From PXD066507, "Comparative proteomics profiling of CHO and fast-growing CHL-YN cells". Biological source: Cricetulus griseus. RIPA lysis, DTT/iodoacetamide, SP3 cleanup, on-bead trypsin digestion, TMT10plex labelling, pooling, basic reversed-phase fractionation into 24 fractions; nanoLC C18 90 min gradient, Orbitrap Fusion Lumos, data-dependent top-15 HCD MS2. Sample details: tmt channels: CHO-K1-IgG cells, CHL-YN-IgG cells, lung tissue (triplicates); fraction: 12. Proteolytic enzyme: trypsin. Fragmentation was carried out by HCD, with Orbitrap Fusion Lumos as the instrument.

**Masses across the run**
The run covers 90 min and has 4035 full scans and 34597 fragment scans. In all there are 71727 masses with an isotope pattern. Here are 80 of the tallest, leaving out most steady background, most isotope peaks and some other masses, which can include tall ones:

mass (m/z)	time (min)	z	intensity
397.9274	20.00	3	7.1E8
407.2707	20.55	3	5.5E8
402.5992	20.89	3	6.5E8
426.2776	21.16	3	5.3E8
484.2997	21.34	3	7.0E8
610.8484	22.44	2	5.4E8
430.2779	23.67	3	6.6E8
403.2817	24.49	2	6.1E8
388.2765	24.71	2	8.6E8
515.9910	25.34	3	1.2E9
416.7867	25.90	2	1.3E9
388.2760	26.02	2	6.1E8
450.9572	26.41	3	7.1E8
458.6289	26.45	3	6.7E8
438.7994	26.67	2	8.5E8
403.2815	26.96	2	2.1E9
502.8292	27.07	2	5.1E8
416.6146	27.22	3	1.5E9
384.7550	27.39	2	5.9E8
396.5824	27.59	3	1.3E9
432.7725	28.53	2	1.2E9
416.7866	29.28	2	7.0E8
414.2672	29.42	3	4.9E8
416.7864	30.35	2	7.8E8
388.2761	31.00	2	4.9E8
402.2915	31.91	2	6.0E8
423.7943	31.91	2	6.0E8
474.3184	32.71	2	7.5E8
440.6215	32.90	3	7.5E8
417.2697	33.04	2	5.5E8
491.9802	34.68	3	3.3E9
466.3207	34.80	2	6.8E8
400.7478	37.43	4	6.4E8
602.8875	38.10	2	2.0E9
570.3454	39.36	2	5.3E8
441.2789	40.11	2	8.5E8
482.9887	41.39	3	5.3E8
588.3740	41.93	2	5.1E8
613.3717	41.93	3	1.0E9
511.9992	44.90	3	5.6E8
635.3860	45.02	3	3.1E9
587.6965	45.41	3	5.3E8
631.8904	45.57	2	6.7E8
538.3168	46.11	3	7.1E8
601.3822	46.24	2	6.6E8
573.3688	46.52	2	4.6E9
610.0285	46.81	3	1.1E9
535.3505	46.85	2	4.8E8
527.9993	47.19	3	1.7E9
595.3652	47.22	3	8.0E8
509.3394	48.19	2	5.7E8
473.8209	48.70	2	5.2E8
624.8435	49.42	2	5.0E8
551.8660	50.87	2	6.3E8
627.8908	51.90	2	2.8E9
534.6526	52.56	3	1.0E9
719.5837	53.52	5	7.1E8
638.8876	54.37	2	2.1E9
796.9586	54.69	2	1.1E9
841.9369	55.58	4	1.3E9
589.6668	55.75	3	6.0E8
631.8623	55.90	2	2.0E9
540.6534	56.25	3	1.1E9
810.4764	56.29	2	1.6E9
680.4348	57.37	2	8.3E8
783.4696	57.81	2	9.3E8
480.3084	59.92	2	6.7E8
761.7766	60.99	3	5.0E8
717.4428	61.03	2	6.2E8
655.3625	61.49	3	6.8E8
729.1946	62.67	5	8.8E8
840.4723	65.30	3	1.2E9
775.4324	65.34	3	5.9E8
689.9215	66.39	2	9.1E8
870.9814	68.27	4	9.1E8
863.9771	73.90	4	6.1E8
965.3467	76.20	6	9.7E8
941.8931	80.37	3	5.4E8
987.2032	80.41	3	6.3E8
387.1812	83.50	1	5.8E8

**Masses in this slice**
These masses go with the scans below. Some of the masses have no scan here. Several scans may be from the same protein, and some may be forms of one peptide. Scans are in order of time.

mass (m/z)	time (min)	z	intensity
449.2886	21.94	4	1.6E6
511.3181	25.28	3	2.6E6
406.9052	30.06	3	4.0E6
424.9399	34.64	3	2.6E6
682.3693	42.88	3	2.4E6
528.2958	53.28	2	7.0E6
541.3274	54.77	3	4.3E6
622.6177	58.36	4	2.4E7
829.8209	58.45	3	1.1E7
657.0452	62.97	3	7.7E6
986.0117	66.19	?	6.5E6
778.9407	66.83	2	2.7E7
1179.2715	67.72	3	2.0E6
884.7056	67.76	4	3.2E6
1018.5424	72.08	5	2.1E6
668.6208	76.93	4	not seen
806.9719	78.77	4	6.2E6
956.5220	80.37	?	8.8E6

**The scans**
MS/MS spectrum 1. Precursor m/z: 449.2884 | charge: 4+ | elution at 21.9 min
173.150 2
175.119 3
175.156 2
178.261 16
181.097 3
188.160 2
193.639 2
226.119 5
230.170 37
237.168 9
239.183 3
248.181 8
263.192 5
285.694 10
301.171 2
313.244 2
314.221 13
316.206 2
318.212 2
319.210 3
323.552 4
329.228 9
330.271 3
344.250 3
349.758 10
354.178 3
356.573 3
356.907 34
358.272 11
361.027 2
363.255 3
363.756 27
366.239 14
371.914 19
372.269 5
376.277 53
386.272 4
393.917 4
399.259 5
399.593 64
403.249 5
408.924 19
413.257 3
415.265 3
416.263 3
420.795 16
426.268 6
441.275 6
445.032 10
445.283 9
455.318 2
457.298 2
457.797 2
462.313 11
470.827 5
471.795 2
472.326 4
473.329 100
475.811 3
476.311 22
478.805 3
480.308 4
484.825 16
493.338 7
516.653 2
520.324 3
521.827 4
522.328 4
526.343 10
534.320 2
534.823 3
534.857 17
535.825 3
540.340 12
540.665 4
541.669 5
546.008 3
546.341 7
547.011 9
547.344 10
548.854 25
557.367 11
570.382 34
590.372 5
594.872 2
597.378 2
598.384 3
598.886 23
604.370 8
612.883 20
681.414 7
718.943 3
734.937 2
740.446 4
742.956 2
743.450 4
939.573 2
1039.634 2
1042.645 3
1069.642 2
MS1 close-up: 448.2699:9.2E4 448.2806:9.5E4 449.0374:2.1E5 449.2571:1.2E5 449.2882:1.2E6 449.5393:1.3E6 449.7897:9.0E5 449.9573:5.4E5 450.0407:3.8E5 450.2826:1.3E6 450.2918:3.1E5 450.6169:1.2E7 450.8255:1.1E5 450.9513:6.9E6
Peak annotations: 376.28 = y1 +K(tmt), 473.33 = y2 +P, 237.17 = y2²⁺, 570.38 = y3 +P, 285.69 = y3²⁺, 386.27 = b1 +(tmt)-R, 193.64 = b1²⁺, 372.27 = b2²⁺ +K(tmt), 420.80 = b3²⁺ +P, 484.83 = b4²⁺ +Q, 323.55 = b4³⁺, 548.85 = b5²⁺ +Q, 366.24 = b5³⁺, 612.88 = b6²⁺ +Q, 408.92 = b6³⁺, 441.28 = b7³⁺ +P, 455.32 = y2-H2O, 681.41 = y4-NH3, 363.76 = b2-NH3²⁺, 476.31 = b4-NH3²⁺, 540.34 = b5-NH3²⁺, 604.37 = b6-NH3²⁺, 445.03 = p-NH3⁴⁺, 226.12 = int PQ, 354.18 = int PQQ, 230.17 = intact tag, 445.28 = p-NH3⁴⁺ isotope
Plausible peptides:
* (tmt)-RK(tmt)PQQQPPK(tmt) (almost certain, 99%)
Protein: Thioredoxin-related transmembrane protein 1 (Tmx1, G3ILB1)

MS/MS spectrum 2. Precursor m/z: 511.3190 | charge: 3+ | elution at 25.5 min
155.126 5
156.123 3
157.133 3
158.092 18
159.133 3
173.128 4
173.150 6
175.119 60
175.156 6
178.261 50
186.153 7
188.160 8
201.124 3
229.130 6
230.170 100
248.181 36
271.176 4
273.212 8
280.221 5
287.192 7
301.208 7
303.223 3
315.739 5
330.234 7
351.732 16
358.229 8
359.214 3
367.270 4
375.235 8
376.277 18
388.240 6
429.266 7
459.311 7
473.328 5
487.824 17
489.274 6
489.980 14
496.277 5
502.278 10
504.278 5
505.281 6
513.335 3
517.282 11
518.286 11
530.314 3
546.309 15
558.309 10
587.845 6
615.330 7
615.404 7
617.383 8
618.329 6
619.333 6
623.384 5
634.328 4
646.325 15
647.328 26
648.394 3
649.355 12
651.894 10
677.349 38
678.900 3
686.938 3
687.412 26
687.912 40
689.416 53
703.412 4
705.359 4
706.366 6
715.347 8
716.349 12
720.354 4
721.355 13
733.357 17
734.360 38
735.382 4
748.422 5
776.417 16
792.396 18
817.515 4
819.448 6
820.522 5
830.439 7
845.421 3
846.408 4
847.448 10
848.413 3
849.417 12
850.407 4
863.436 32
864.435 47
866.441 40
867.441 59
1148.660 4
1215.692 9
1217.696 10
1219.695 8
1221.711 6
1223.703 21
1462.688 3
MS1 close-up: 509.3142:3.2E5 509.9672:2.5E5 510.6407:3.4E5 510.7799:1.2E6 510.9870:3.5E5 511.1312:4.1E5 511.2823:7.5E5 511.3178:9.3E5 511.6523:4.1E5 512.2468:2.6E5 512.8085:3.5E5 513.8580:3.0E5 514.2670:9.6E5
Peak annotations: 376.28 = y1 +K(tmt), 367.27 = y2²⁺ +K(tmt), 459.31 = y4²⁺ +PS, 487.82 = y5²⁺ +G, 623.38 = y8²⁺ +AAE, 287.19 = b1 +(tmt)-G, 358.23 = b2 +A, 429.27 = b3 +A, 558.31 = b4 +E, 615.33 = b5 +G, 330.23 = a2, 530.31 = a4, 230.17 = intact tag
Plausible peptides:
* (tmt)-GAAEGPSK(tmt)K(tmt) (highly likely, 90%)
Protein: Cleavage and polyadenylation specificity factor subunit 1 (Cpsf1, A0A9J7FLW4)

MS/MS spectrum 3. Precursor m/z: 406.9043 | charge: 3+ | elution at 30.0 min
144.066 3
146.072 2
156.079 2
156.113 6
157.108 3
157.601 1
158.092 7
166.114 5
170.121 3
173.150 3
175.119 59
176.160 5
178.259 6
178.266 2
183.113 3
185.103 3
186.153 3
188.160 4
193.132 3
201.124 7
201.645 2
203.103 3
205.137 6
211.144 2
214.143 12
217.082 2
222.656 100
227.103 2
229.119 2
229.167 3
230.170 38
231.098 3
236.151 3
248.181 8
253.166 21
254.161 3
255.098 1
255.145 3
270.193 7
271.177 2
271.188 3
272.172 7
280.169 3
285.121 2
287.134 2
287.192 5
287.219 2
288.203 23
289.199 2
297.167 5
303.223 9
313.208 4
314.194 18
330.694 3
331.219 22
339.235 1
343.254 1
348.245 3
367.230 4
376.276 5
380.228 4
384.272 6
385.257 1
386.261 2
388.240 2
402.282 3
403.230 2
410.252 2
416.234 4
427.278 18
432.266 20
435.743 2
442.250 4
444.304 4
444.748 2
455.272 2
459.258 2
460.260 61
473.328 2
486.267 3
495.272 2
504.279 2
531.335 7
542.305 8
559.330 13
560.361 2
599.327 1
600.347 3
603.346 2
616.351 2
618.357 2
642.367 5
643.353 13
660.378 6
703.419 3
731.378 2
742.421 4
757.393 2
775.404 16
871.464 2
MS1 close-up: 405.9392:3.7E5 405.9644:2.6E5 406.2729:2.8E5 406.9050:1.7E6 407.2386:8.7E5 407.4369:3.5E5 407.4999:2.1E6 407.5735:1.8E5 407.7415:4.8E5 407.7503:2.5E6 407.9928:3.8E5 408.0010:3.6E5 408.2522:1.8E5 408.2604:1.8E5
Peak annotations: 175.12 = y1 +R, 166.11 = y2²⁺ +R, 444.30 = y3 +L, 222.66 = y3²⁺, 280.17 = y4²⁺ +D, 330.69 = y5²⁺ +T, 380.23 = y6²⁺ +V, 444.75 = y7²⁺ +E, 331.22 = b1 +(tmt)-T, 460.26 = b2 +E, 559.33 = b3 +V, 660.38 = b4 +T, 775.40 = b5 +D, 157.11 = y1-H2O, 158.09 = y1-NH3, 313.21 = y2-H2O, 314.19 = y2-NH3, 157.60 = y2-NH3²⁺, 427.28 = y3-NH3, 214.14 = y3-NH3²⁺, 542.31 = y4-NH3, 643.35 = y5-NH3, 742.42 = y6-NH3, 871.46 = y7-NH3, 435.74 = y7-H2O²⁺, 442.25 = b2-H2O, 642.37 = b4-H2O, 757.39 = b5-H2O, 303.22 = a1, 432.27 = a2, 531.34 = a3, 183.11 = int VT-H2O, 201.12 = int VT, 217.08 = int TD, 229.12 = int EV, 270.19 = int LR, 486.27 = int TDLR, 230.17 = intact tag
Plausible peptides:
* (tmt)-TEVTDLRR (almost certain, 99%)
Protein: Keratin, type I cytoskeletal 19 (LOC100759756, G3I8F7) (or a close relative)

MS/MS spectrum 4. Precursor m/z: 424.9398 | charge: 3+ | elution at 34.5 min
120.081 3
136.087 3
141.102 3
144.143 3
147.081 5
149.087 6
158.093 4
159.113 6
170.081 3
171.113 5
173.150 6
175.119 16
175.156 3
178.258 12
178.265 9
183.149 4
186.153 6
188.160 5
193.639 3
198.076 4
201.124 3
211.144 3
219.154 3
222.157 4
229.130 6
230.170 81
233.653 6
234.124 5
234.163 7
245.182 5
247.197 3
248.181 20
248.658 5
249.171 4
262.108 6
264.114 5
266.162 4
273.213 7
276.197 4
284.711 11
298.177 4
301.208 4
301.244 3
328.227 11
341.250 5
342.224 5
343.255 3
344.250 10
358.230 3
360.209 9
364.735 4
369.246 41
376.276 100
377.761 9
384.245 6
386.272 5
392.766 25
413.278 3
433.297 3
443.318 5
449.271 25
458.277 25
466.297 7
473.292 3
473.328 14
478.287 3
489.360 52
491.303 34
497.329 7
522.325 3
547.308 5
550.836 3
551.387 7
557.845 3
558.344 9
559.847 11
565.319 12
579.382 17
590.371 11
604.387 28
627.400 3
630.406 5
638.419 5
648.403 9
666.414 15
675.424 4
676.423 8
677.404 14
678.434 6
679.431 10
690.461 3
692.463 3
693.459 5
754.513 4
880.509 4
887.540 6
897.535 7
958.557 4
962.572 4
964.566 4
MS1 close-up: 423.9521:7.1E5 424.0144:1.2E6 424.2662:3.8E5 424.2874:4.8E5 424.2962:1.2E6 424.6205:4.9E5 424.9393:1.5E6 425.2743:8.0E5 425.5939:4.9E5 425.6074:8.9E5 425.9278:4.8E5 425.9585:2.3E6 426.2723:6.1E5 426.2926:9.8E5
Peak annotations: 376.28 = y1 +K(tmt), 491.30 = y2 +D, 590.37 = y3 +V, 677.40 = y4 +S, 887.54 = y6 +PL, 386.27 = b1 +(tmt)-R, 193.64 = b1²⁺, 342.22 = b4²⁺ +PLS, 897.54 = b6 +VD, 449.27 = b6²⁺, 473.29 = y2-H2O, 466.30 = b2-NH3, 233.65 = b2-NH3²⁺, 579.38 = b3-NH3, 666.41 = b4-NH3, 880.51 = b6-NH3, 298.18 = int PLS, 230.17 = intact tag
Plausible peptides:
* (tmt)-RPLSVDK(tmt) (almost certain, 99%)
Protein: CREB-regulated transcription coactivator 1 isoform X4 (Crtc1, A0A9J7JAU4)

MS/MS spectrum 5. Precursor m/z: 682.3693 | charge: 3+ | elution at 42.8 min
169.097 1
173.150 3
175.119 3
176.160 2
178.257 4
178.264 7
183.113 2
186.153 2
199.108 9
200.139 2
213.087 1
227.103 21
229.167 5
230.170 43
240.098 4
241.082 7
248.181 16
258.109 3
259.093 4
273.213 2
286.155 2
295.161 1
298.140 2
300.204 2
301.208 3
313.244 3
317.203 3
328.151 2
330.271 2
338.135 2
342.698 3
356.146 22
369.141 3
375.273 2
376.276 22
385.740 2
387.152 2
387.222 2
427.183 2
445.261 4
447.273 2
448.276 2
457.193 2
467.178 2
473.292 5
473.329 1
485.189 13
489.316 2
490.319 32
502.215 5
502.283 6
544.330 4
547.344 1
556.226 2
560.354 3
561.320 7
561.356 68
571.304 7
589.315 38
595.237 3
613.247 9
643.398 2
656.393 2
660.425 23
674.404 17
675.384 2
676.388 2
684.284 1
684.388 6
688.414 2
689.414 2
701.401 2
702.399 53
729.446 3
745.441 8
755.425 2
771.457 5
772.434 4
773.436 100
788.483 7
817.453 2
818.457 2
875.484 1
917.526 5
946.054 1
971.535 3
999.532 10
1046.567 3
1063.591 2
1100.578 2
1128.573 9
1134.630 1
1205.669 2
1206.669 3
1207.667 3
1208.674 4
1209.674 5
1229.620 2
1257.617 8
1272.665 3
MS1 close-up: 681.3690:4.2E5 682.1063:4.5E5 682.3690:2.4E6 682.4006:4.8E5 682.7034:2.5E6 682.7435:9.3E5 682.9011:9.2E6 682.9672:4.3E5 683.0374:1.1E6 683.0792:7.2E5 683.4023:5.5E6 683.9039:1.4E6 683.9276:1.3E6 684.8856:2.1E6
Peak annotations: 376.28 = y1 +K(tmt), 490.32 = y2 +N, 561.36 = y3 +A, 660.43 = y4 +V, 788.48 = y5 +Q, 917.53 = y6 +E, 1046.57 = y7 +E, 1272.67 = y9 +PE, 317.20 = b1 +(tmt)-S, 445.26 = b2 +Q, 502.28 = b3 +G, 589.32 = b4 +S, 702.40 = b5 +I, 773.44 = b6 +A, 999.53 = b8 +PE, 1128.57 = b9 +E, 1257.62 = b10 +E, 473.29 = y2-NH3, 544.33 = y3-NH3, 643.40 = y4-NH3, 771.46 = y5-NH3, 571.30 = b4-H2O, 684.39 = b5-H2O, 755.43 = b6-H2O, 561.32 = a4, 674.40 = a5, 745.44 = a6, 971.54 = a8, 1100.58 = a9, 1229.62 = a10, 169.10 = int AP, 199.11 = int PE-CO, 227.10 = int PE, 240.10 = int EQ-H2O, 241.08 = int EE-H2O, 258.11 = int EQ, 259.09 = int EE, 298.14 = int APE, 338.14 = int PEE-H2O, 356.15 = int PEE, 369.14 = int EEQ-H2O, 387.15 = int EEQ, 427.18 = int APEE, 485.19 = int PEEE, 613.25 = int PEEEQ, 230.17 = intact tag
Plausible peptides:
* (tmt)-SQGSIAPEEEQVANK(tmt) (almost certain, 99%)
Protein: SWI/SNF-related matrix-associated actin-dependent regulator of chromatin subfamily E member 1 (LOC100766868, A0A061I3J3)
Likely interfering peptide: (tmt)-AFVEAQNK(tmt)/2 at m/z 682.90, with 448.28 = b2, 547.34 = b3, 676.39 = b4, 689.41 = y4, 818.46 = y5, 875.48 = b6

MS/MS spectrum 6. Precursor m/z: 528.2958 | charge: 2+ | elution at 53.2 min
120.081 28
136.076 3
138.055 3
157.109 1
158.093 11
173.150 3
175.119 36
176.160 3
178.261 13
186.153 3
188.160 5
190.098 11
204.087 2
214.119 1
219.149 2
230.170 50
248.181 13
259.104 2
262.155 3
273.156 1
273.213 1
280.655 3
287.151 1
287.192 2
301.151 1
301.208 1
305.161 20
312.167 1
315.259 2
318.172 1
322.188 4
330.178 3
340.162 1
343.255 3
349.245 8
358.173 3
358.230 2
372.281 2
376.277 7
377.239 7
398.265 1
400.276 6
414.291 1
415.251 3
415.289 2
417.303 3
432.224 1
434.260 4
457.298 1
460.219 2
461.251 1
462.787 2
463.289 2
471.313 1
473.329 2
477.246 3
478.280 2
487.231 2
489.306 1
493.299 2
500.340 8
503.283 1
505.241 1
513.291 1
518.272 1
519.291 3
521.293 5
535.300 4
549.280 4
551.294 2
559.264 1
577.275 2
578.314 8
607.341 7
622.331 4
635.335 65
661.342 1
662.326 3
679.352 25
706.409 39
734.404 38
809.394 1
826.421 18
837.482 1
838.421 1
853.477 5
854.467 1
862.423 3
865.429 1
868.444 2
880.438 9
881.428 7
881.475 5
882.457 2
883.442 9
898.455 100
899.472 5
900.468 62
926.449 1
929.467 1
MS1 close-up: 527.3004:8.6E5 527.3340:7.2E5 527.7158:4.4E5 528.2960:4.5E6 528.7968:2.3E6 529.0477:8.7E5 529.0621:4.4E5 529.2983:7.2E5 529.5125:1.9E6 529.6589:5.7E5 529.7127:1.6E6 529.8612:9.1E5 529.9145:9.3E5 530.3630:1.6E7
Peak annotations: 175.12 = y1 +R, 322.19 = y2 +F, 478.28 = y4 +GV, 535.30 = y5 +G, 622.33 = y6 +S, 679.35 = y7 +G, 377.24 = b1 +(tmt)-F, 434.26 = b2 +G, 521.29 = b3 +S, 578.31 = b4 +G, 635.34 = b5 +G, 734.40 = b6 +V, 881.48 = b7 +F, 157.11 = y1-H2O, 158.09 = y1-NH3, 305.16 = y2-NH3, 461.25 = y4-NH3, 518.27 = y5-NH3, 661.34 = y7-H2O, 662.33 = y7-NH3, 503.28 = b3-H2O, 349.25 = a1, 493.30 = a3, 607.34 = a5, 706.41 = a6, 853.48 = a7, 519.29 = p-H2O²⁺, 214.12 = int GGV, 259.10 = int GSGG, 301.15 = int SGGV, 120.08 = immonium F, 230.17 = intact tag
Plausible peptides:
* (tmt)-FGSGGVFR (almost certain, 99%)
Protein: Keratin, type I cytoskeletal 19 (LOC100759756, G3I8F7) (or a close relative)

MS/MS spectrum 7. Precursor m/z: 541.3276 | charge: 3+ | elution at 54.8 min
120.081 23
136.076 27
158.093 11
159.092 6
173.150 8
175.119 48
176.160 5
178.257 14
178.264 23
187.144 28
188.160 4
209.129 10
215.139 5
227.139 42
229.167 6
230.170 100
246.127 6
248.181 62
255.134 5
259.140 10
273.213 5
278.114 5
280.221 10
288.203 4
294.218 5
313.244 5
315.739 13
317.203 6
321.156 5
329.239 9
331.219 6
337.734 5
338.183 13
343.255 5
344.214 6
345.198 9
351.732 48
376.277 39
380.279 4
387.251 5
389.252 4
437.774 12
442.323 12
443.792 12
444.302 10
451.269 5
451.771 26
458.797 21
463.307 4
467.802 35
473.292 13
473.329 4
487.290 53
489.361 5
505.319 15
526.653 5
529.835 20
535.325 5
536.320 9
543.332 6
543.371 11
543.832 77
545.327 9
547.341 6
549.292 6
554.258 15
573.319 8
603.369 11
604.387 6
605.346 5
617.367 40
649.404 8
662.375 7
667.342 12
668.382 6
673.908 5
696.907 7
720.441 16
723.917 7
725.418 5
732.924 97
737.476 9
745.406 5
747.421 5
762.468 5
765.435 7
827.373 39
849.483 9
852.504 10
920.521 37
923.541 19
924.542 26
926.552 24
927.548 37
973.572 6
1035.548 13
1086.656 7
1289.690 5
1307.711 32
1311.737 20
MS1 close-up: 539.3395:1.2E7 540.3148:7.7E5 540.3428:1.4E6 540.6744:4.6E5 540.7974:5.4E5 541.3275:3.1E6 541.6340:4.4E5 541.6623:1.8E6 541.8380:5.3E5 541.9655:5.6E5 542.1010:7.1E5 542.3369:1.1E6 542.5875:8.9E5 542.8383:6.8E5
Peak annotations: 175.12 = y1 +R, 389.25 = y3 +IT, 536.32 = y4 +F, 649.40 = y5 +L, 720.44 = y6 +A, 849.48 = y7 +E, 920.52 = y8 +A, 1035.55 = y9 +D, 294.22 = b1²⁺ +(tmt)-K(tmt), 351.73 = b2²⁺ +D, 387.25 = b3²⁺ +A, 451.77 = b4²⁺ +E, 973.57 = b5 +A, 487.29 = b5²⁺, 1086.66 = b6 +L, 543.83 = b6²⁺, 617.37 = b7²⁺ +F, 673.91 = b8²⁺ +I, 158.09 = y1-NH3, 259.14 = y2-NH3, 535.33 = p-H2O³⁺, 120.08 = immonium F, 230.17 = intact tag
Plausible peptides:
* (tmt)-K(tmt)DAEALFITR (almost certain, 99%)
Protein: Keratin, type I cytoskeletal 19 (LOC100759756, G3I8F7) (or a close relative)

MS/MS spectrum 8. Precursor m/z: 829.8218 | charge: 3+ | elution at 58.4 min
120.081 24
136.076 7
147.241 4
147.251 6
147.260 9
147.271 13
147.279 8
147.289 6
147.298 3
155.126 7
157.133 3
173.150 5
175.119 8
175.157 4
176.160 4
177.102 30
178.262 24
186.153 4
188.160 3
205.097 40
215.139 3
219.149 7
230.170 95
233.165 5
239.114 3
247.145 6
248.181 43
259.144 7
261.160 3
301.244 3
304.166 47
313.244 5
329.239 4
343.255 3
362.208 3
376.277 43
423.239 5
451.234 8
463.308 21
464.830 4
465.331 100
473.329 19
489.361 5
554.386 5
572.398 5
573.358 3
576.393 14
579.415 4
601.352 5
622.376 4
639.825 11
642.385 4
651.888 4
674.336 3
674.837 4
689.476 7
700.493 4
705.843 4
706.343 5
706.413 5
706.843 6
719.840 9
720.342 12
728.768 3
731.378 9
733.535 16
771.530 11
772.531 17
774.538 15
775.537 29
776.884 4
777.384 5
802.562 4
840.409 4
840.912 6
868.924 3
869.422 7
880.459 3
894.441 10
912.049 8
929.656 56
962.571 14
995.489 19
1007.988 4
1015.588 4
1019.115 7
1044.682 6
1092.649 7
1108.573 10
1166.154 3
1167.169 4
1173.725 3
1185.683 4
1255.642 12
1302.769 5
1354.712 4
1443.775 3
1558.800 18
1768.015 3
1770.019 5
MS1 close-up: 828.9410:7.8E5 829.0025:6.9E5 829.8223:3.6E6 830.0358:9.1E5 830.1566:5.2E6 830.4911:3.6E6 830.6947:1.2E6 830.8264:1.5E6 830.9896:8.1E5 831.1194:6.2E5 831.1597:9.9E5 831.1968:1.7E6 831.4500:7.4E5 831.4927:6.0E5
Peak annotations: 376.28 = y1 +K(tmt), 733.54 = y2 +K(tmt), 929.66 = y4 +PV, 465.33 = y4²⁺, 1044.68 = y5 +D, 1173.73 = y6 +E, 1302.77 = y7 +E, 651.89 = y7²⁺, 912.05 = y9²⁺ +YK(tmt), 962.57 = y10²⁺ +T, 1019.12 = y11²⁺ +I, 1092.65 = y12²⁺ +F, 728.77 = y12³⁺, 205.10 = b2 +GF, 304.17 = b3 +V, 451.23 = b4 +F, 1185.68 = b8, 1443.78 = b10 +EE, 1558.80 = b11 +D, 177.10 = a2, 423.24 = a4, 215.14 = int IT, 219.15 = int FV-CO, 233.17 = int FI-CO, 247.15 = int FV, 261.16 = int FI, 362.21 = int FIT, 554.39 = int PVK(tmt), 622.38 = int TYK(tmt), 731.38 = int K(tmt)EED, 120.08 = immonium F, 136.08 = immonium Y, 230.17 = intact tag
Plausible peptides:
* GFVFITYK(tmt)EEDPVK(tmt)K(tmt) (almost certain, 99%)
Protein: Heterogeneous nuclear ribonucleoprotein A/B (Hnrnpab, A0A8C2LKX7)

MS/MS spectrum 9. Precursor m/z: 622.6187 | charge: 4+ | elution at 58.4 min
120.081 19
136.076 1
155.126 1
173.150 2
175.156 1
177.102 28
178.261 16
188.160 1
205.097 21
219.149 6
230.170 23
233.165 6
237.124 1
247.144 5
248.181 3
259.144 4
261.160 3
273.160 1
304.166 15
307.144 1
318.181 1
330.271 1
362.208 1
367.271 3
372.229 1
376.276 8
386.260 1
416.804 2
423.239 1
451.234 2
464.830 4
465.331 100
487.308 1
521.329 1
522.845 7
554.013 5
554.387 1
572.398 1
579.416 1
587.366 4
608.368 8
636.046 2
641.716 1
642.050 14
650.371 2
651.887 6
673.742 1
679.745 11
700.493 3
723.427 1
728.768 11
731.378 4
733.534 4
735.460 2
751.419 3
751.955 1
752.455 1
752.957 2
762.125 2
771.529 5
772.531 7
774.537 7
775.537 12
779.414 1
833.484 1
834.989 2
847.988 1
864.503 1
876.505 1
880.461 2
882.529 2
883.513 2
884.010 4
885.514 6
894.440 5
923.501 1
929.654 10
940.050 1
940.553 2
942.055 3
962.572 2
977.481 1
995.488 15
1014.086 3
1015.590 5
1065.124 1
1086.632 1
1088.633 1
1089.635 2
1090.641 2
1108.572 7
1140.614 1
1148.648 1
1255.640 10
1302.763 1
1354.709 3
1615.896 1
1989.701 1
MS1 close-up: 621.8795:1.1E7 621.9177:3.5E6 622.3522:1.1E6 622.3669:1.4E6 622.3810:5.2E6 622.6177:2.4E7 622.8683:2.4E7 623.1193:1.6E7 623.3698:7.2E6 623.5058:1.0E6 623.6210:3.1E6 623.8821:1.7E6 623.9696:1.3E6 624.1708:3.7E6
Same neutral mass as scan 8, in a different charge state and at about the same time. Shared peaks include that scan's y1, y2, y4, y4²⁺, y7, y7²⁺, y10²⁺ and y12³⁺.
Peak annotations: 376.28 = y1 +K(tmt), 733.53 = y2 +K(tmt), 367.27 = y2²⁺, 416.80 = y3²⁺ +V, 929.65 = y4 +P, 465.33 = y4²⁺, 522.85 = y5²⁺ +D, 587.37 = y6²⁺ +E, 1302.76 = y7 +E, 651.89 = y7²⁺, 554.01 = y8³⁺ +K(tmt), 608.37 = y9³⁺ +Y, 962.57 = y10²⁺ +T, 642.05 = y10³⁺, 679.75 = y11³⁺ +I, 728.77 = y12³⁺ +F, 205.10 = b2 +GF, 304.17 = b3 +V, 451.23 = b4 +F, 177.10 = a2, 423.24 = a4, 219.15 = int FV-CO, 233.17 = int FI-CO, 247.14 = int FV, 261.16 = int FI, 362.21 = int FIT, 487.31 = int K(tmt)E, 521.33 = int YK(tmt), 554.39 = int PVK(tmt), 650.37 = int YK(tmt)E, 731.38 = int K(tmt)EED, 735.46 = int ITYK(tmt), 751.42 = int TYK(tmt)E, 779.41 = int YK(tmt)EE, 120.08 = immonium F, 136.08 = immonium Y, 230.17 = intact tag
Plausible peptides:
* GFVFITYK(tmt)EEDPVK(tmt)K(tmt) (almost certain, 99%)
Protein: Heterogeneous nuclear ribonucleoprotein A/B (Hnrnpab, A0A8C2LKX7)

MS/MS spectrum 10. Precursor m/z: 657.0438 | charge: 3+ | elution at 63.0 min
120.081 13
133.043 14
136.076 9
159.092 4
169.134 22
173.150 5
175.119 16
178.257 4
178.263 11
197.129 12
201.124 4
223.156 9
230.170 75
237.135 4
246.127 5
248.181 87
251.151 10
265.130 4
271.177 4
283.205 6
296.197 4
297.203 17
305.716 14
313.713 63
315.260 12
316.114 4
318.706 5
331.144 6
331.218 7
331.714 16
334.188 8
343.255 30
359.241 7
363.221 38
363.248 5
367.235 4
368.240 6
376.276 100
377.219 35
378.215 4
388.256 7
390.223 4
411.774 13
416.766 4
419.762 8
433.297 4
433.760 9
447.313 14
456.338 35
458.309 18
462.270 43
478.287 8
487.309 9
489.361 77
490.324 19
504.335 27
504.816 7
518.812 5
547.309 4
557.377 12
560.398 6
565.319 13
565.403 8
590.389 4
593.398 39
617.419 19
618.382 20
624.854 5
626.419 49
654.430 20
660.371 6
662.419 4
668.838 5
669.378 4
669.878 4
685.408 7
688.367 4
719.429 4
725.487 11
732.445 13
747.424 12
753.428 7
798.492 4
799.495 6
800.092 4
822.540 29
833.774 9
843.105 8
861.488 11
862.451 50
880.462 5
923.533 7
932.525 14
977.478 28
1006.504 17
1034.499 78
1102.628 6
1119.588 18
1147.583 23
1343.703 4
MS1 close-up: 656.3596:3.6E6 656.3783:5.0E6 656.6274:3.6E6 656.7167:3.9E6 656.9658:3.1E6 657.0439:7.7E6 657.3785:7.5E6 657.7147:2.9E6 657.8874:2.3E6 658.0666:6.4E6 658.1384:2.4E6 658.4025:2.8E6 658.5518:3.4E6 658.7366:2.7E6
Peak annotations: 376.28 = y1 +K(tmt), 504.34 = y2 +Q, 617.42 = y3 +I, 732.45 = y4 +D, 861.49 = y5 +E, 932.53 = y6 +A, 1102.63 = y8 +GL, 343.26 = b1 +(tmt)-I, 456.34 = b2 +L, 593.40 = b3 +H, 297.20 = b3²⁺, 753.43 = b4 +C(cam), 377.22 = b4²⁺, 433.76 = b5²⁺ +L, 923.53 = b6 +G, 462.27 = b6²⁺, 518.81 = b7²⁺ +L, 487.31 = y2-NH3, 315.26 = a1, 565.40 = a3, 316.11 = int AED, 331.14 = int C(cam)LG, 133.04 = immonium C(cam), 230.17 = intact tag
Plausible peptides:
* (tmt)-ILHC(cam)LGLAEDIQK(tmt) at M+1 (highly likely, 90%)
Protein: Biliverdin reductase A (Blvra, A0A8C2QCP6)

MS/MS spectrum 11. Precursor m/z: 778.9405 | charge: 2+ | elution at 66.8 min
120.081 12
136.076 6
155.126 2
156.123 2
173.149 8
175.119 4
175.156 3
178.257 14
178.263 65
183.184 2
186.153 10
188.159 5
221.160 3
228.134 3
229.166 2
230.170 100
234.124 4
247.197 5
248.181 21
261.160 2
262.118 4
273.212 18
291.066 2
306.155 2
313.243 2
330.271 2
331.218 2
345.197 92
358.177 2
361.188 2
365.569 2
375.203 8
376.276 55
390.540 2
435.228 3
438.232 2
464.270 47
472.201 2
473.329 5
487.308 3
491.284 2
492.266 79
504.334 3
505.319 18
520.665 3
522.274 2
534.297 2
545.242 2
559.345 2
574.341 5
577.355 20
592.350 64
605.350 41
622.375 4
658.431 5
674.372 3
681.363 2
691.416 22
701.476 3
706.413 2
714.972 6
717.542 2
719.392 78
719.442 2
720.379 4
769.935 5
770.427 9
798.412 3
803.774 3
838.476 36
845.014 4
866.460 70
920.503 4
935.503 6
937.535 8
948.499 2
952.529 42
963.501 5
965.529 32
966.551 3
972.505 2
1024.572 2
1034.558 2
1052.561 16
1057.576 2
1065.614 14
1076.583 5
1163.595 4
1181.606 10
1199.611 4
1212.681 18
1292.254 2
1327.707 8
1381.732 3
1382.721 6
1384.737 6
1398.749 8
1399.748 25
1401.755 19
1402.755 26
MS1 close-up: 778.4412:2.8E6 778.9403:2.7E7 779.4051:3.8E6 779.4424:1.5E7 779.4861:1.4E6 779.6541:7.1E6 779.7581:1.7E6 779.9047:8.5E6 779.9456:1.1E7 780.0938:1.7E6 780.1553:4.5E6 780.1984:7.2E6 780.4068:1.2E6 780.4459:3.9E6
Peak annotations: 376.28 = y1 +K(tmt), 505.32 = y2 +E, 592.35 = y3 +S, 691.42 = y4 +V, 952.53 = y6 +NF, 1065.61 = y7 +I, 1212.68 = y8 +F, 345.20 = b1 +(tmt)-D, 492.27 = b2 +F, 605.35 = b3 +I, 719.39 = b4 +N, 866.46 = b5 +F, 965.53 = b6 +V, 1052.56 = b7 +S, 1181.61 = b8 +E, 487.31 = y2-H2O, 574.34 = y3-H2O, 935.50 = y6-NH3, 948.50 = b6-NH3, 1034.56 = b7-H2O, 1163.60 = b8-H2O, 464.27 = a2, 577.36 = a3, 937.54 = a6, 1024.57 = a7, 769.94 = p-H2O²⁺, 770.43 = p-NH3²⁺, 228.13 = int IN, 234.12 = int NF-CO, 261.16 = int FI, 262.12 = int NF, 361.19 = int NFV, 375.20 = int FIN, 522.27 = int FINF, 120.08 = immonium F, 230.17 = intact tag
Plausible peptides:
* (tmt)-DFINFVSEK(tmt) (almost certain, 99%)
Protein: Thioredoxin-related transmembrane protein 1 (Tmx1, G3ILB1)

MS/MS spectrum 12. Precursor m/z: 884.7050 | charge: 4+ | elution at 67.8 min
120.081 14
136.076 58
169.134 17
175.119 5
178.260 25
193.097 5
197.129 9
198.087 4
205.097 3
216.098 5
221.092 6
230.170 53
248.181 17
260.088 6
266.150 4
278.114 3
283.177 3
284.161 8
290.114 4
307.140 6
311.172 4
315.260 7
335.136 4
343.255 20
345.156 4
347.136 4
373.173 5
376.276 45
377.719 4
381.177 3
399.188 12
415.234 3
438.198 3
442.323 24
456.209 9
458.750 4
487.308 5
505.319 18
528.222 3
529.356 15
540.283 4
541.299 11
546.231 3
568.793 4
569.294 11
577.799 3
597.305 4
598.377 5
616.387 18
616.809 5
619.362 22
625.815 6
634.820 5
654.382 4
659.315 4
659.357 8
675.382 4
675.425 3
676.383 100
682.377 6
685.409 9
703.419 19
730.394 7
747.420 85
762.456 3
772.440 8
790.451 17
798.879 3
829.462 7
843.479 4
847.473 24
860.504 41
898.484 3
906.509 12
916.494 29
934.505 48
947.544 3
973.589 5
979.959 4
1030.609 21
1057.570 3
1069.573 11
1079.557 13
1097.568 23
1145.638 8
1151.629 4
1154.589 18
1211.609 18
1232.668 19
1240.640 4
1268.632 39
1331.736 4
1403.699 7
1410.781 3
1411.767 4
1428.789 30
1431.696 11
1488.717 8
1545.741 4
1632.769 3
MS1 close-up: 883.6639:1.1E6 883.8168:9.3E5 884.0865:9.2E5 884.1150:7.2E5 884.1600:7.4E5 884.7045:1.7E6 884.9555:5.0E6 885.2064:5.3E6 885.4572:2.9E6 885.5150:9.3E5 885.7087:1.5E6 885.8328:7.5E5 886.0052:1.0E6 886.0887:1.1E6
Peak annotations: 376.28 = y1 +K(tmt), 505.32 = y2 +E, 619.36 = y3 +N, 676.38 = y4 +G, 747.42 = y5 +A, 860.50 = y6 +L, 973.59 = y7 +L, 1030.61 = y8 +G, 1145.64 = y9 +D, 1232.67 = y10 +S, 1331.74 = y11 +V, 1428.79 = y12 +P, 343.26 = b1 +(tmt)-I, 442.32 = b2 +V, 529.36 = b3 +S, 616.39 = b4 +S, 703.42 = b5 +S, 790.45 = b6 +S, 847.47 = b7 +G, 934.51 = b8 +S, 1097.57 = b9 +Y, 1154.59 = b10 +G, 1211.61 = b11 +G, 1268.63 = b12 +G, 1431.70 = b13 +Y, 1488.72 = b14 +G, 1545.74 = b15 +G, 1632.77 = b16 +S, 487.31 = y2-H2O, 659.36 = y4-NH3, 730.39 = y5-NH3, 843.48 = y6-NH3, 1410.78 = y12-H2O, 1411.77 = y12-NH3, 598.38 = b4-H2O, 685.41 = b5-H2O, 772.44 = b6-H2O, 829.46 = b7-H2O, 916.49 = b8-H2O, 1079.56 = b9-H2O, 315.26 = a1, 675.43 = a5, 762.46 = a6, 906.51 = a8, 1069.57 = a9, 1240.64 = a12, 1403.70 = a13, 169.13 = int PV-CO, 193.10 = int YG-CO, 197.13 = int PV, 198.09 = int GGT-H2O, 205.10 = int FG, 216.10 = int GGT, 221.09 = int YG, 260.09 = int SDG, 266.15 = int PVS-H2O, 278.11 = int YGG, 284.16 = int PVS, 335.14 = int YGGG, 373.17 = int SDGL, 399.19 = int PVSD, 456.21 = int PVSDG, 569.29 = int PVSDGL, 120.08 = immonium F, 136.08 = immonium Y, 230.17 = intact tag
Plausible peptides:
* (tmt)-IVSSSSGSYGGGYGGSFGGTLPVSDGLLAGNEK(tmt) (almost certain, 99%)
Protein: Keratin, type I cytoskeletal 19 (LOC100759756, G3I8F7) (or a close relative)

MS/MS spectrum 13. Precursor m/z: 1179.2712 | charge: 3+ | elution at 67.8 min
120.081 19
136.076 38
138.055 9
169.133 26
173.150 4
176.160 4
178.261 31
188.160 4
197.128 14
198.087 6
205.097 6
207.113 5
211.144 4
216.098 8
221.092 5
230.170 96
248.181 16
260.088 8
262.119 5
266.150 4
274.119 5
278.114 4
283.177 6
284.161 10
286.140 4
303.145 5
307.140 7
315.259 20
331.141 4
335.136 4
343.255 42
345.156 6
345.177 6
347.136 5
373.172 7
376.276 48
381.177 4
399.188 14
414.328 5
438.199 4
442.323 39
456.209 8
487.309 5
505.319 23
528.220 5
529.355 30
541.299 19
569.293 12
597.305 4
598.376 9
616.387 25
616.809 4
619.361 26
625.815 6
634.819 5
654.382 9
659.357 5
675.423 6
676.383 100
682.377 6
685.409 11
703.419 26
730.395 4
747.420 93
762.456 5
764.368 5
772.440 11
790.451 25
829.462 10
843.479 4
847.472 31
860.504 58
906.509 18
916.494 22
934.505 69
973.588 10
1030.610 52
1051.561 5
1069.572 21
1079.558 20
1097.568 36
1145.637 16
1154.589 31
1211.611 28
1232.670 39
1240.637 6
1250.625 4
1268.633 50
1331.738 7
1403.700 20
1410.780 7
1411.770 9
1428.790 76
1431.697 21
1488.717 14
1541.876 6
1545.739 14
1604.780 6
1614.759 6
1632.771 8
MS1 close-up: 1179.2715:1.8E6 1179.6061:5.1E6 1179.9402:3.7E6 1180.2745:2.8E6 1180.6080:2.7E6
Same neutral mass as scan 12, in a different charge state and at about the same time. The peaks in common include scan 12's y5, y6, y7, y8, y9, y10, y11 and y12.
Peak annotations: 376.28 = y1 +K(tmt), 505.32 = y2 +E, 619.36 = y3 +N, 676.38 = y4 +G, 747.42 = y5 +A, 860.50 = y6 +L, 973.59 = y7 +L, 1030.61 = y8 +G, 1145.64 = y9 +D, 1232.67 = y10 +S, 1331.74 = y11 +V, 1428.79 = y12 +P, 1541.88 = y13 +L, 343.26 = b1 +(tmt)-I, 442.32 = b2 +V, 529.36 = b3 +S, 616.39 = b4 +S, 703.42 = b5 +S, 790.45 = b6 +S, 847.47 = b7 +G, 934.51 = b8 +S, 1097.57 = b9 +Y, 1154.59 = b10 +G, 1211.61 = b11 +G, 1268.63 = b12 +G, 1431.70 = b13 +Y, 1488.72 = b14 +G, 1545.74 = b15 +G, 1632.77 = b16 +S, 487.31 = y2-H2O, 659.36 = y4-NH3, 730.40 = y5-NH3, 843.48 = y6-NH3, 1410.78 = y12-H2O, 1411.77 = y12-NH3, 598.38 = b4-H2O, 685.41 = b5-H2O, 772.44 = b6-H2O, 829.46 = b7-H2O, 916.49 = b8-H2O, 1079.56 = b9-H2O, 1250.63 = b12-H2O, 1614.76 = b16-H2O, 315.26 = a1, 414.33 = a2, 675.42 = a5, 762.46 = a6, 906.51 = a8, 1069.57 = a9, 1240.64 = a12, 1403.70 = a13, 1604.78 = a16, 169.13 = int PV-CO, 197.13 = int PV, 198.09 = int GGT-H2O, 205.10 = int FG, 211.14 = int LP, 216.10 = int GGT, 221.09 = int YG, 260.09 = int SDG, 262.12 = int FGG, 266.15 = int PVS-H2O, 278.11 = int YGG, 284.16 = int PVS, 286.14 = int DGL, 335.14 = int YGGG, 373.17 = int SDGL, 399.19 = int PVSD, 456.21 = int PVSDG, 569.29 = int PVSDGL, 120.08 = immonium F, 136.08 = immonium Y, 230.17 = intact tag
Plausible peptides:
* (tmt)-IVSSSSGSYGGGYGGSFGGTLPVSDGLLAGNEK(tmt) (almost certain, 99%)
Protein: Keratin, type I cytoskeletal 19 (LOC100759756, G3I8F7) (or a close relative)

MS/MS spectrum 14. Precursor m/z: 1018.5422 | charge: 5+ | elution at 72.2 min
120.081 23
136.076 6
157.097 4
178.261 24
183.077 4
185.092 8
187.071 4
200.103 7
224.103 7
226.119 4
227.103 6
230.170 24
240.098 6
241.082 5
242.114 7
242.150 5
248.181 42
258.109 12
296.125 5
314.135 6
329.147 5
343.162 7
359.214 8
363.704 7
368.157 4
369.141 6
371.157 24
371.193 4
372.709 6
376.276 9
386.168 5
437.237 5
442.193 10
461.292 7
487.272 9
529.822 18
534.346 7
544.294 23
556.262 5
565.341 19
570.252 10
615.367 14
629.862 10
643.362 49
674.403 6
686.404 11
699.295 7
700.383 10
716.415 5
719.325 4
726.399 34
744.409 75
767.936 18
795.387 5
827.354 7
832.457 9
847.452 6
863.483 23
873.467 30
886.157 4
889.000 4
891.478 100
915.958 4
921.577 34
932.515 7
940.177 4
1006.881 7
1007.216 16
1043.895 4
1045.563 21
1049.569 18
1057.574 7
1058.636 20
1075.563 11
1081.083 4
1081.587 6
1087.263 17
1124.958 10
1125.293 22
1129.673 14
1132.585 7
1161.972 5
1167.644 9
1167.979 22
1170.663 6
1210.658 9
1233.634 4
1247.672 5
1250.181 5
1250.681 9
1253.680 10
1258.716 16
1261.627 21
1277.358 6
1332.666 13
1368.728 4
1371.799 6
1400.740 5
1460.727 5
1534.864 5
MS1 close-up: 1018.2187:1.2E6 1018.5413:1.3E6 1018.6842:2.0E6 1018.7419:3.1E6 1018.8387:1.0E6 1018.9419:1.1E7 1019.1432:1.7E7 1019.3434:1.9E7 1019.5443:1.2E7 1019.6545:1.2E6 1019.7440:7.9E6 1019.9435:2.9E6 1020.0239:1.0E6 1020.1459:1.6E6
Peak annotations: nothing assigned
Plausible peptides: no reliable match

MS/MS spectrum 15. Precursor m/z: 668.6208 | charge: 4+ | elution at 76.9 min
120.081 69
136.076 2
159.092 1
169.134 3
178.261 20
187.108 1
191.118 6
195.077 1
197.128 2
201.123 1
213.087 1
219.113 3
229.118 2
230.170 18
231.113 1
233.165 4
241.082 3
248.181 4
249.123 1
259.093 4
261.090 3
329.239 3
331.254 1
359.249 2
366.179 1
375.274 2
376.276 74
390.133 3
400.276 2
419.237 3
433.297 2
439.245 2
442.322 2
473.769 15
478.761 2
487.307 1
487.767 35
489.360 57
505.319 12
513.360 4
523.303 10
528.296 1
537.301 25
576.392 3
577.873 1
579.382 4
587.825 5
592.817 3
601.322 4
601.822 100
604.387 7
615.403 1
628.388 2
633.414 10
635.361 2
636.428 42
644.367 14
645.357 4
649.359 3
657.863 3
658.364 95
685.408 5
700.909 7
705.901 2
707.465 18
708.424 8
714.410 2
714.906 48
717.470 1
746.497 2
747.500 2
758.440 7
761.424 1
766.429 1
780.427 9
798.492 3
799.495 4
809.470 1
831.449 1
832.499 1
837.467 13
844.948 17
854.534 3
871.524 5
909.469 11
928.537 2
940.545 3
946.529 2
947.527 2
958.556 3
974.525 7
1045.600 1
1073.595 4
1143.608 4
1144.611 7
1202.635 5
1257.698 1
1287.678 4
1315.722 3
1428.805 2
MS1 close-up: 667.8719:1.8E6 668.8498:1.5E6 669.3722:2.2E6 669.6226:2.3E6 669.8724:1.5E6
Peak annotations: 376.28 = y1 +K(tmt), 489.36 = y2 +L, 636.43 = y3 +F, 707.47 = y4 +A, 854.53 = y5 +F, 329.24 = b1 +(tmt)-V, 442.32 = b2 +L, 579.38 = b3 +H, 708.42 = b4 +E, 837.47 = b5 +E, 419.24 = b5²⁺, 974.53 = b6 +H, 487.77 = b6²⁺, 1073.60 = b7 +V, 537.30 = b7²⁺, 1202.64 = b8 +E, 601.82 = b8²⁺, 1315.72 = b9 +L, 658.36 = b9²⁺, 439.25 = b9³⁺, 1428.81 = b10 +L, 714.91 = b10²⁺, 780.43 = b11²⁺ +M, 844.95 = b12²⁺ +E, 909.47 = b13²⁺ +E, 359.25 = y1-NH3, 478.76 = b6-H2O²⁺, 528.30 = b7-H2O²⁺, 592.82 = b8-H2O²⁺, 649.36 = b9-H2O²⁺, 705.90 = b10-H2O²⁺, 809.47 = a5, 946.53 = a6, 1045.60 = a7, 191.12 = int FA-CO, 201.12 = int VE-CO, 219.11 = int FA, 229.12 = int VE, 241.08 = int EE-H2O, 259.09 = int EE, 261.09 = int ME, 366.18 = int EHV, 390.13 = int MEE, 120.08 = immonium F, 230.17 = intact tag
Plausible peptides:
* (tmt)-VLHEEHVELLMEEFAFLK(tmt) (almost certain, 99%)
Protein: Biliverdin reductase A (Blvra, A0A8C2QCP6)

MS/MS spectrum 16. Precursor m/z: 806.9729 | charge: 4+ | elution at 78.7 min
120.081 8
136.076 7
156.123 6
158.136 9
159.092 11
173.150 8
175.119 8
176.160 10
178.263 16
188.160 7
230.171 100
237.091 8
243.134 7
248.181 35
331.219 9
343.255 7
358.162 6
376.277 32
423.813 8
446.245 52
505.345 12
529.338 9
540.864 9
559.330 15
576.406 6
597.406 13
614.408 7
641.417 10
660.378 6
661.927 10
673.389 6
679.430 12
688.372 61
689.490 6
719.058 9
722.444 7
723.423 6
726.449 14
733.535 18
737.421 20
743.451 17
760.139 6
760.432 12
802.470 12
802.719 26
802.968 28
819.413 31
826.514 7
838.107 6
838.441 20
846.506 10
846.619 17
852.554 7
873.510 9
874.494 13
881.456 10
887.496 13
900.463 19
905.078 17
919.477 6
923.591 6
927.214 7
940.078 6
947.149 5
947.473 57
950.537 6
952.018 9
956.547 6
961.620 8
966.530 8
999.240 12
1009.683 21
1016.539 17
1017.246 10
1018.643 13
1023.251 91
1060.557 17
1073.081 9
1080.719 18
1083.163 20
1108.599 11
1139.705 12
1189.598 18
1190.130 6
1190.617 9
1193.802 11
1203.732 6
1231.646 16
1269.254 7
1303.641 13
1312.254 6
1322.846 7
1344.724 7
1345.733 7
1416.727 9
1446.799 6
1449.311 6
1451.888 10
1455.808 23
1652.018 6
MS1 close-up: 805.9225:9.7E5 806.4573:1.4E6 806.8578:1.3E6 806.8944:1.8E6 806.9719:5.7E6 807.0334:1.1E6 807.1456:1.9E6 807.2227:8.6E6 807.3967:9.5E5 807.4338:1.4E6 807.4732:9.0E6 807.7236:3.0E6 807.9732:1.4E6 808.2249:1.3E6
Peak annotations: 376.28 = y1 +K(tmt), 733.54 = y2 +K(tmt), 846.62 = y3 +L, 423.81 = y3²⁺, 1009.68 = y4 +Y, 505.35 = y4²⁺, 1080.72 = y5 +A, 540.86 = y5²⁺, 1193.80 = y6 +L, 597.41 = y6²⁺, 1322.85 = y7 +E, 661.93 = y7²⁺, 1451.89 = y8 +E, 726.45 = y8²⁺, 905.08 = y9²⁺ +K(tmt), 961.62 = y10²⁺ +L, 641.42 = y10³⁺, 1018.64 = y11²⁺ +N, 679.43 = y11³⁺, 1083.16 = y12²⁺ +E, 722.44 = y12³⁺, 1139.71 = y13²⁺ +I, 760.14 = y13³⁺, 1203.73 = y14²⁺ +Q, 1269.25 = y15²⁺ +M, 846.51 = y15³⁺, 927.21 = y17³⁺ +LE, 331.22 = b1 +(tmt)-T, 446.25 = b2 +D, 559.33 = b3 +L, 688.37 = b4 +E, 819.41 = b5 +M, 947.47 = b6 +Q, 1060.56 = b7 +I, 1189.60 = b8 +E, 1303.64 = b9 +N, 1416.73 = b10 +L, 887.50 = b11²⁺ +K(tmt), 952.02 = b12²⁺ +E, 1016.54 = b13²⁺ +E, 1073.08 = b14²⁺ +L, 1108.60 = b15²⁺ +A, 1190.13 = b16²⁺ +Y, 950.54 = b18³⁺ +LK(tmt), 660.38 = a4, 919.48 = a6, 802.47 = p-H2O⁴⁺, 802.72 = p-NH3⁴⁺, 243.13 = int LE, 358.16 = int DLE, 136.08 = immonium Y, 230.17 = intact tag, 802.97 = p-NH3⁴⁺ isotope
Plausible peptides:
* (tmt)-TDLEMQIENLK(tmt)EELAYLK(tmt)K(tmt) (almost certain, 99%)
Protein: Keratin, type I cytoskeletal 19 (LOC100759756, G3I8F7) (or a close relative)

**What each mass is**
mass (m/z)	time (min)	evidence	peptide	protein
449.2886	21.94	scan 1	(tmt)-RK(tmt)PQQQPPK(tmt)	Tmx1
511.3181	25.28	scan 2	(tmt)-GAAEGPSK(tmt)K(tmt)	Cpsf1
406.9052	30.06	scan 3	(tmt)-TEVTDLRR	Keratin, type I cytoskeletal 19 (G3I8F7) (or a close relative)
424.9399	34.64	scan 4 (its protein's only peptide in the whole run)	(tmt)-RPLSVDK(tmt)	Crtc1 (rests on one peptide)
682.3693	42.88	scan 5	(tmt)-SQGSIAPEEEQVANK(tmt)	SWI/SNF-related matrix-associated actin-dependent regulator of chromatin subfamily E member 1 (A0A061I3J3)
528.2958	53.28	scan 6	(tmt)-FGSGGVFR	Keratin, type I cytoskeletal 19 (G3I8F7) (or a close relative)
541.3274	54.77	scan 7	(tmt)-K(tmt)DAEALFITR	Keratin, type I cytoskeletal 19 (G3I8F7) (or a close relative)
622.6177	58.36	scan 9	GFVFITYK(tmt)EEDPVK(tmt)K(tmt)	Hnrnpab
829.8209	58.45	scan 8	GFVFITYK(tmt)EEDPVK(tmt)K(tmt)	Hnrnpab
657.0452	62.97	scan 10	(tmt)-ILHC(cam)LGLAEDIQK(tmt) at M+1	Blvra
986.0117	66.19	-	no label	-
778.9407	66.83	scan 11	(tmt)-DFINFVSEK(tmt)	Tmx1
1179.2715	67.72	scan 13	(tmt)-IVSSSSGSYGGGYGGSFGGTLPVSDGLLAGNEK(tmt)	Keratin, type I cytoskeletal 19 (G3I8F7) (or a close relative)
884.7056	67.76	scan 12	(tmt)-IVSSSSGSYGGGYGGSFGGTLPVSDGLLAGNEK(tmt)	Keratin, type I cytoskeletal 19 (G3I8F7) (or a close relative)
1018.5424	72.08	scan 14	no label	-
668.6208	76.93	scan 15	(tmt)-VLHEEHVELLMEEFAFLK(tmt)	Blvra
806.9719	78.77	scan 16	(tmt)-TDLEMQIENLK(tmt)EELAYLK(tmt)K(tmt)	Keratin, type I cytoskeletal 19 (G3I8F7) (or a close relative)
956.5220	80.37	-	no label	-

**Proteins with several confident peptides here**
- Scans 1 and 11: 2 peptides of Thioredoxin-related transmembrane protein 1 (Tmx1, G3ILB1). These scans cover residues 122-130 and 212-220 of its 278 residues.
- Scans 3, 6, 7, 12, 13 and 16: 5 peptides of Keratin, type I cytoskeletal 19 (LOC100759756, G3I8F7). These scans cover residues 25-32, 52-84, 201-219, 268-277 and 297-304 of its 403 residues.
- Scans 10 and 15: 2 peptides of Biliverdin reductase A (Blvra, A0A8C2QCP6). These scans cover residues 119-136 and 277-289 of its 295 residues.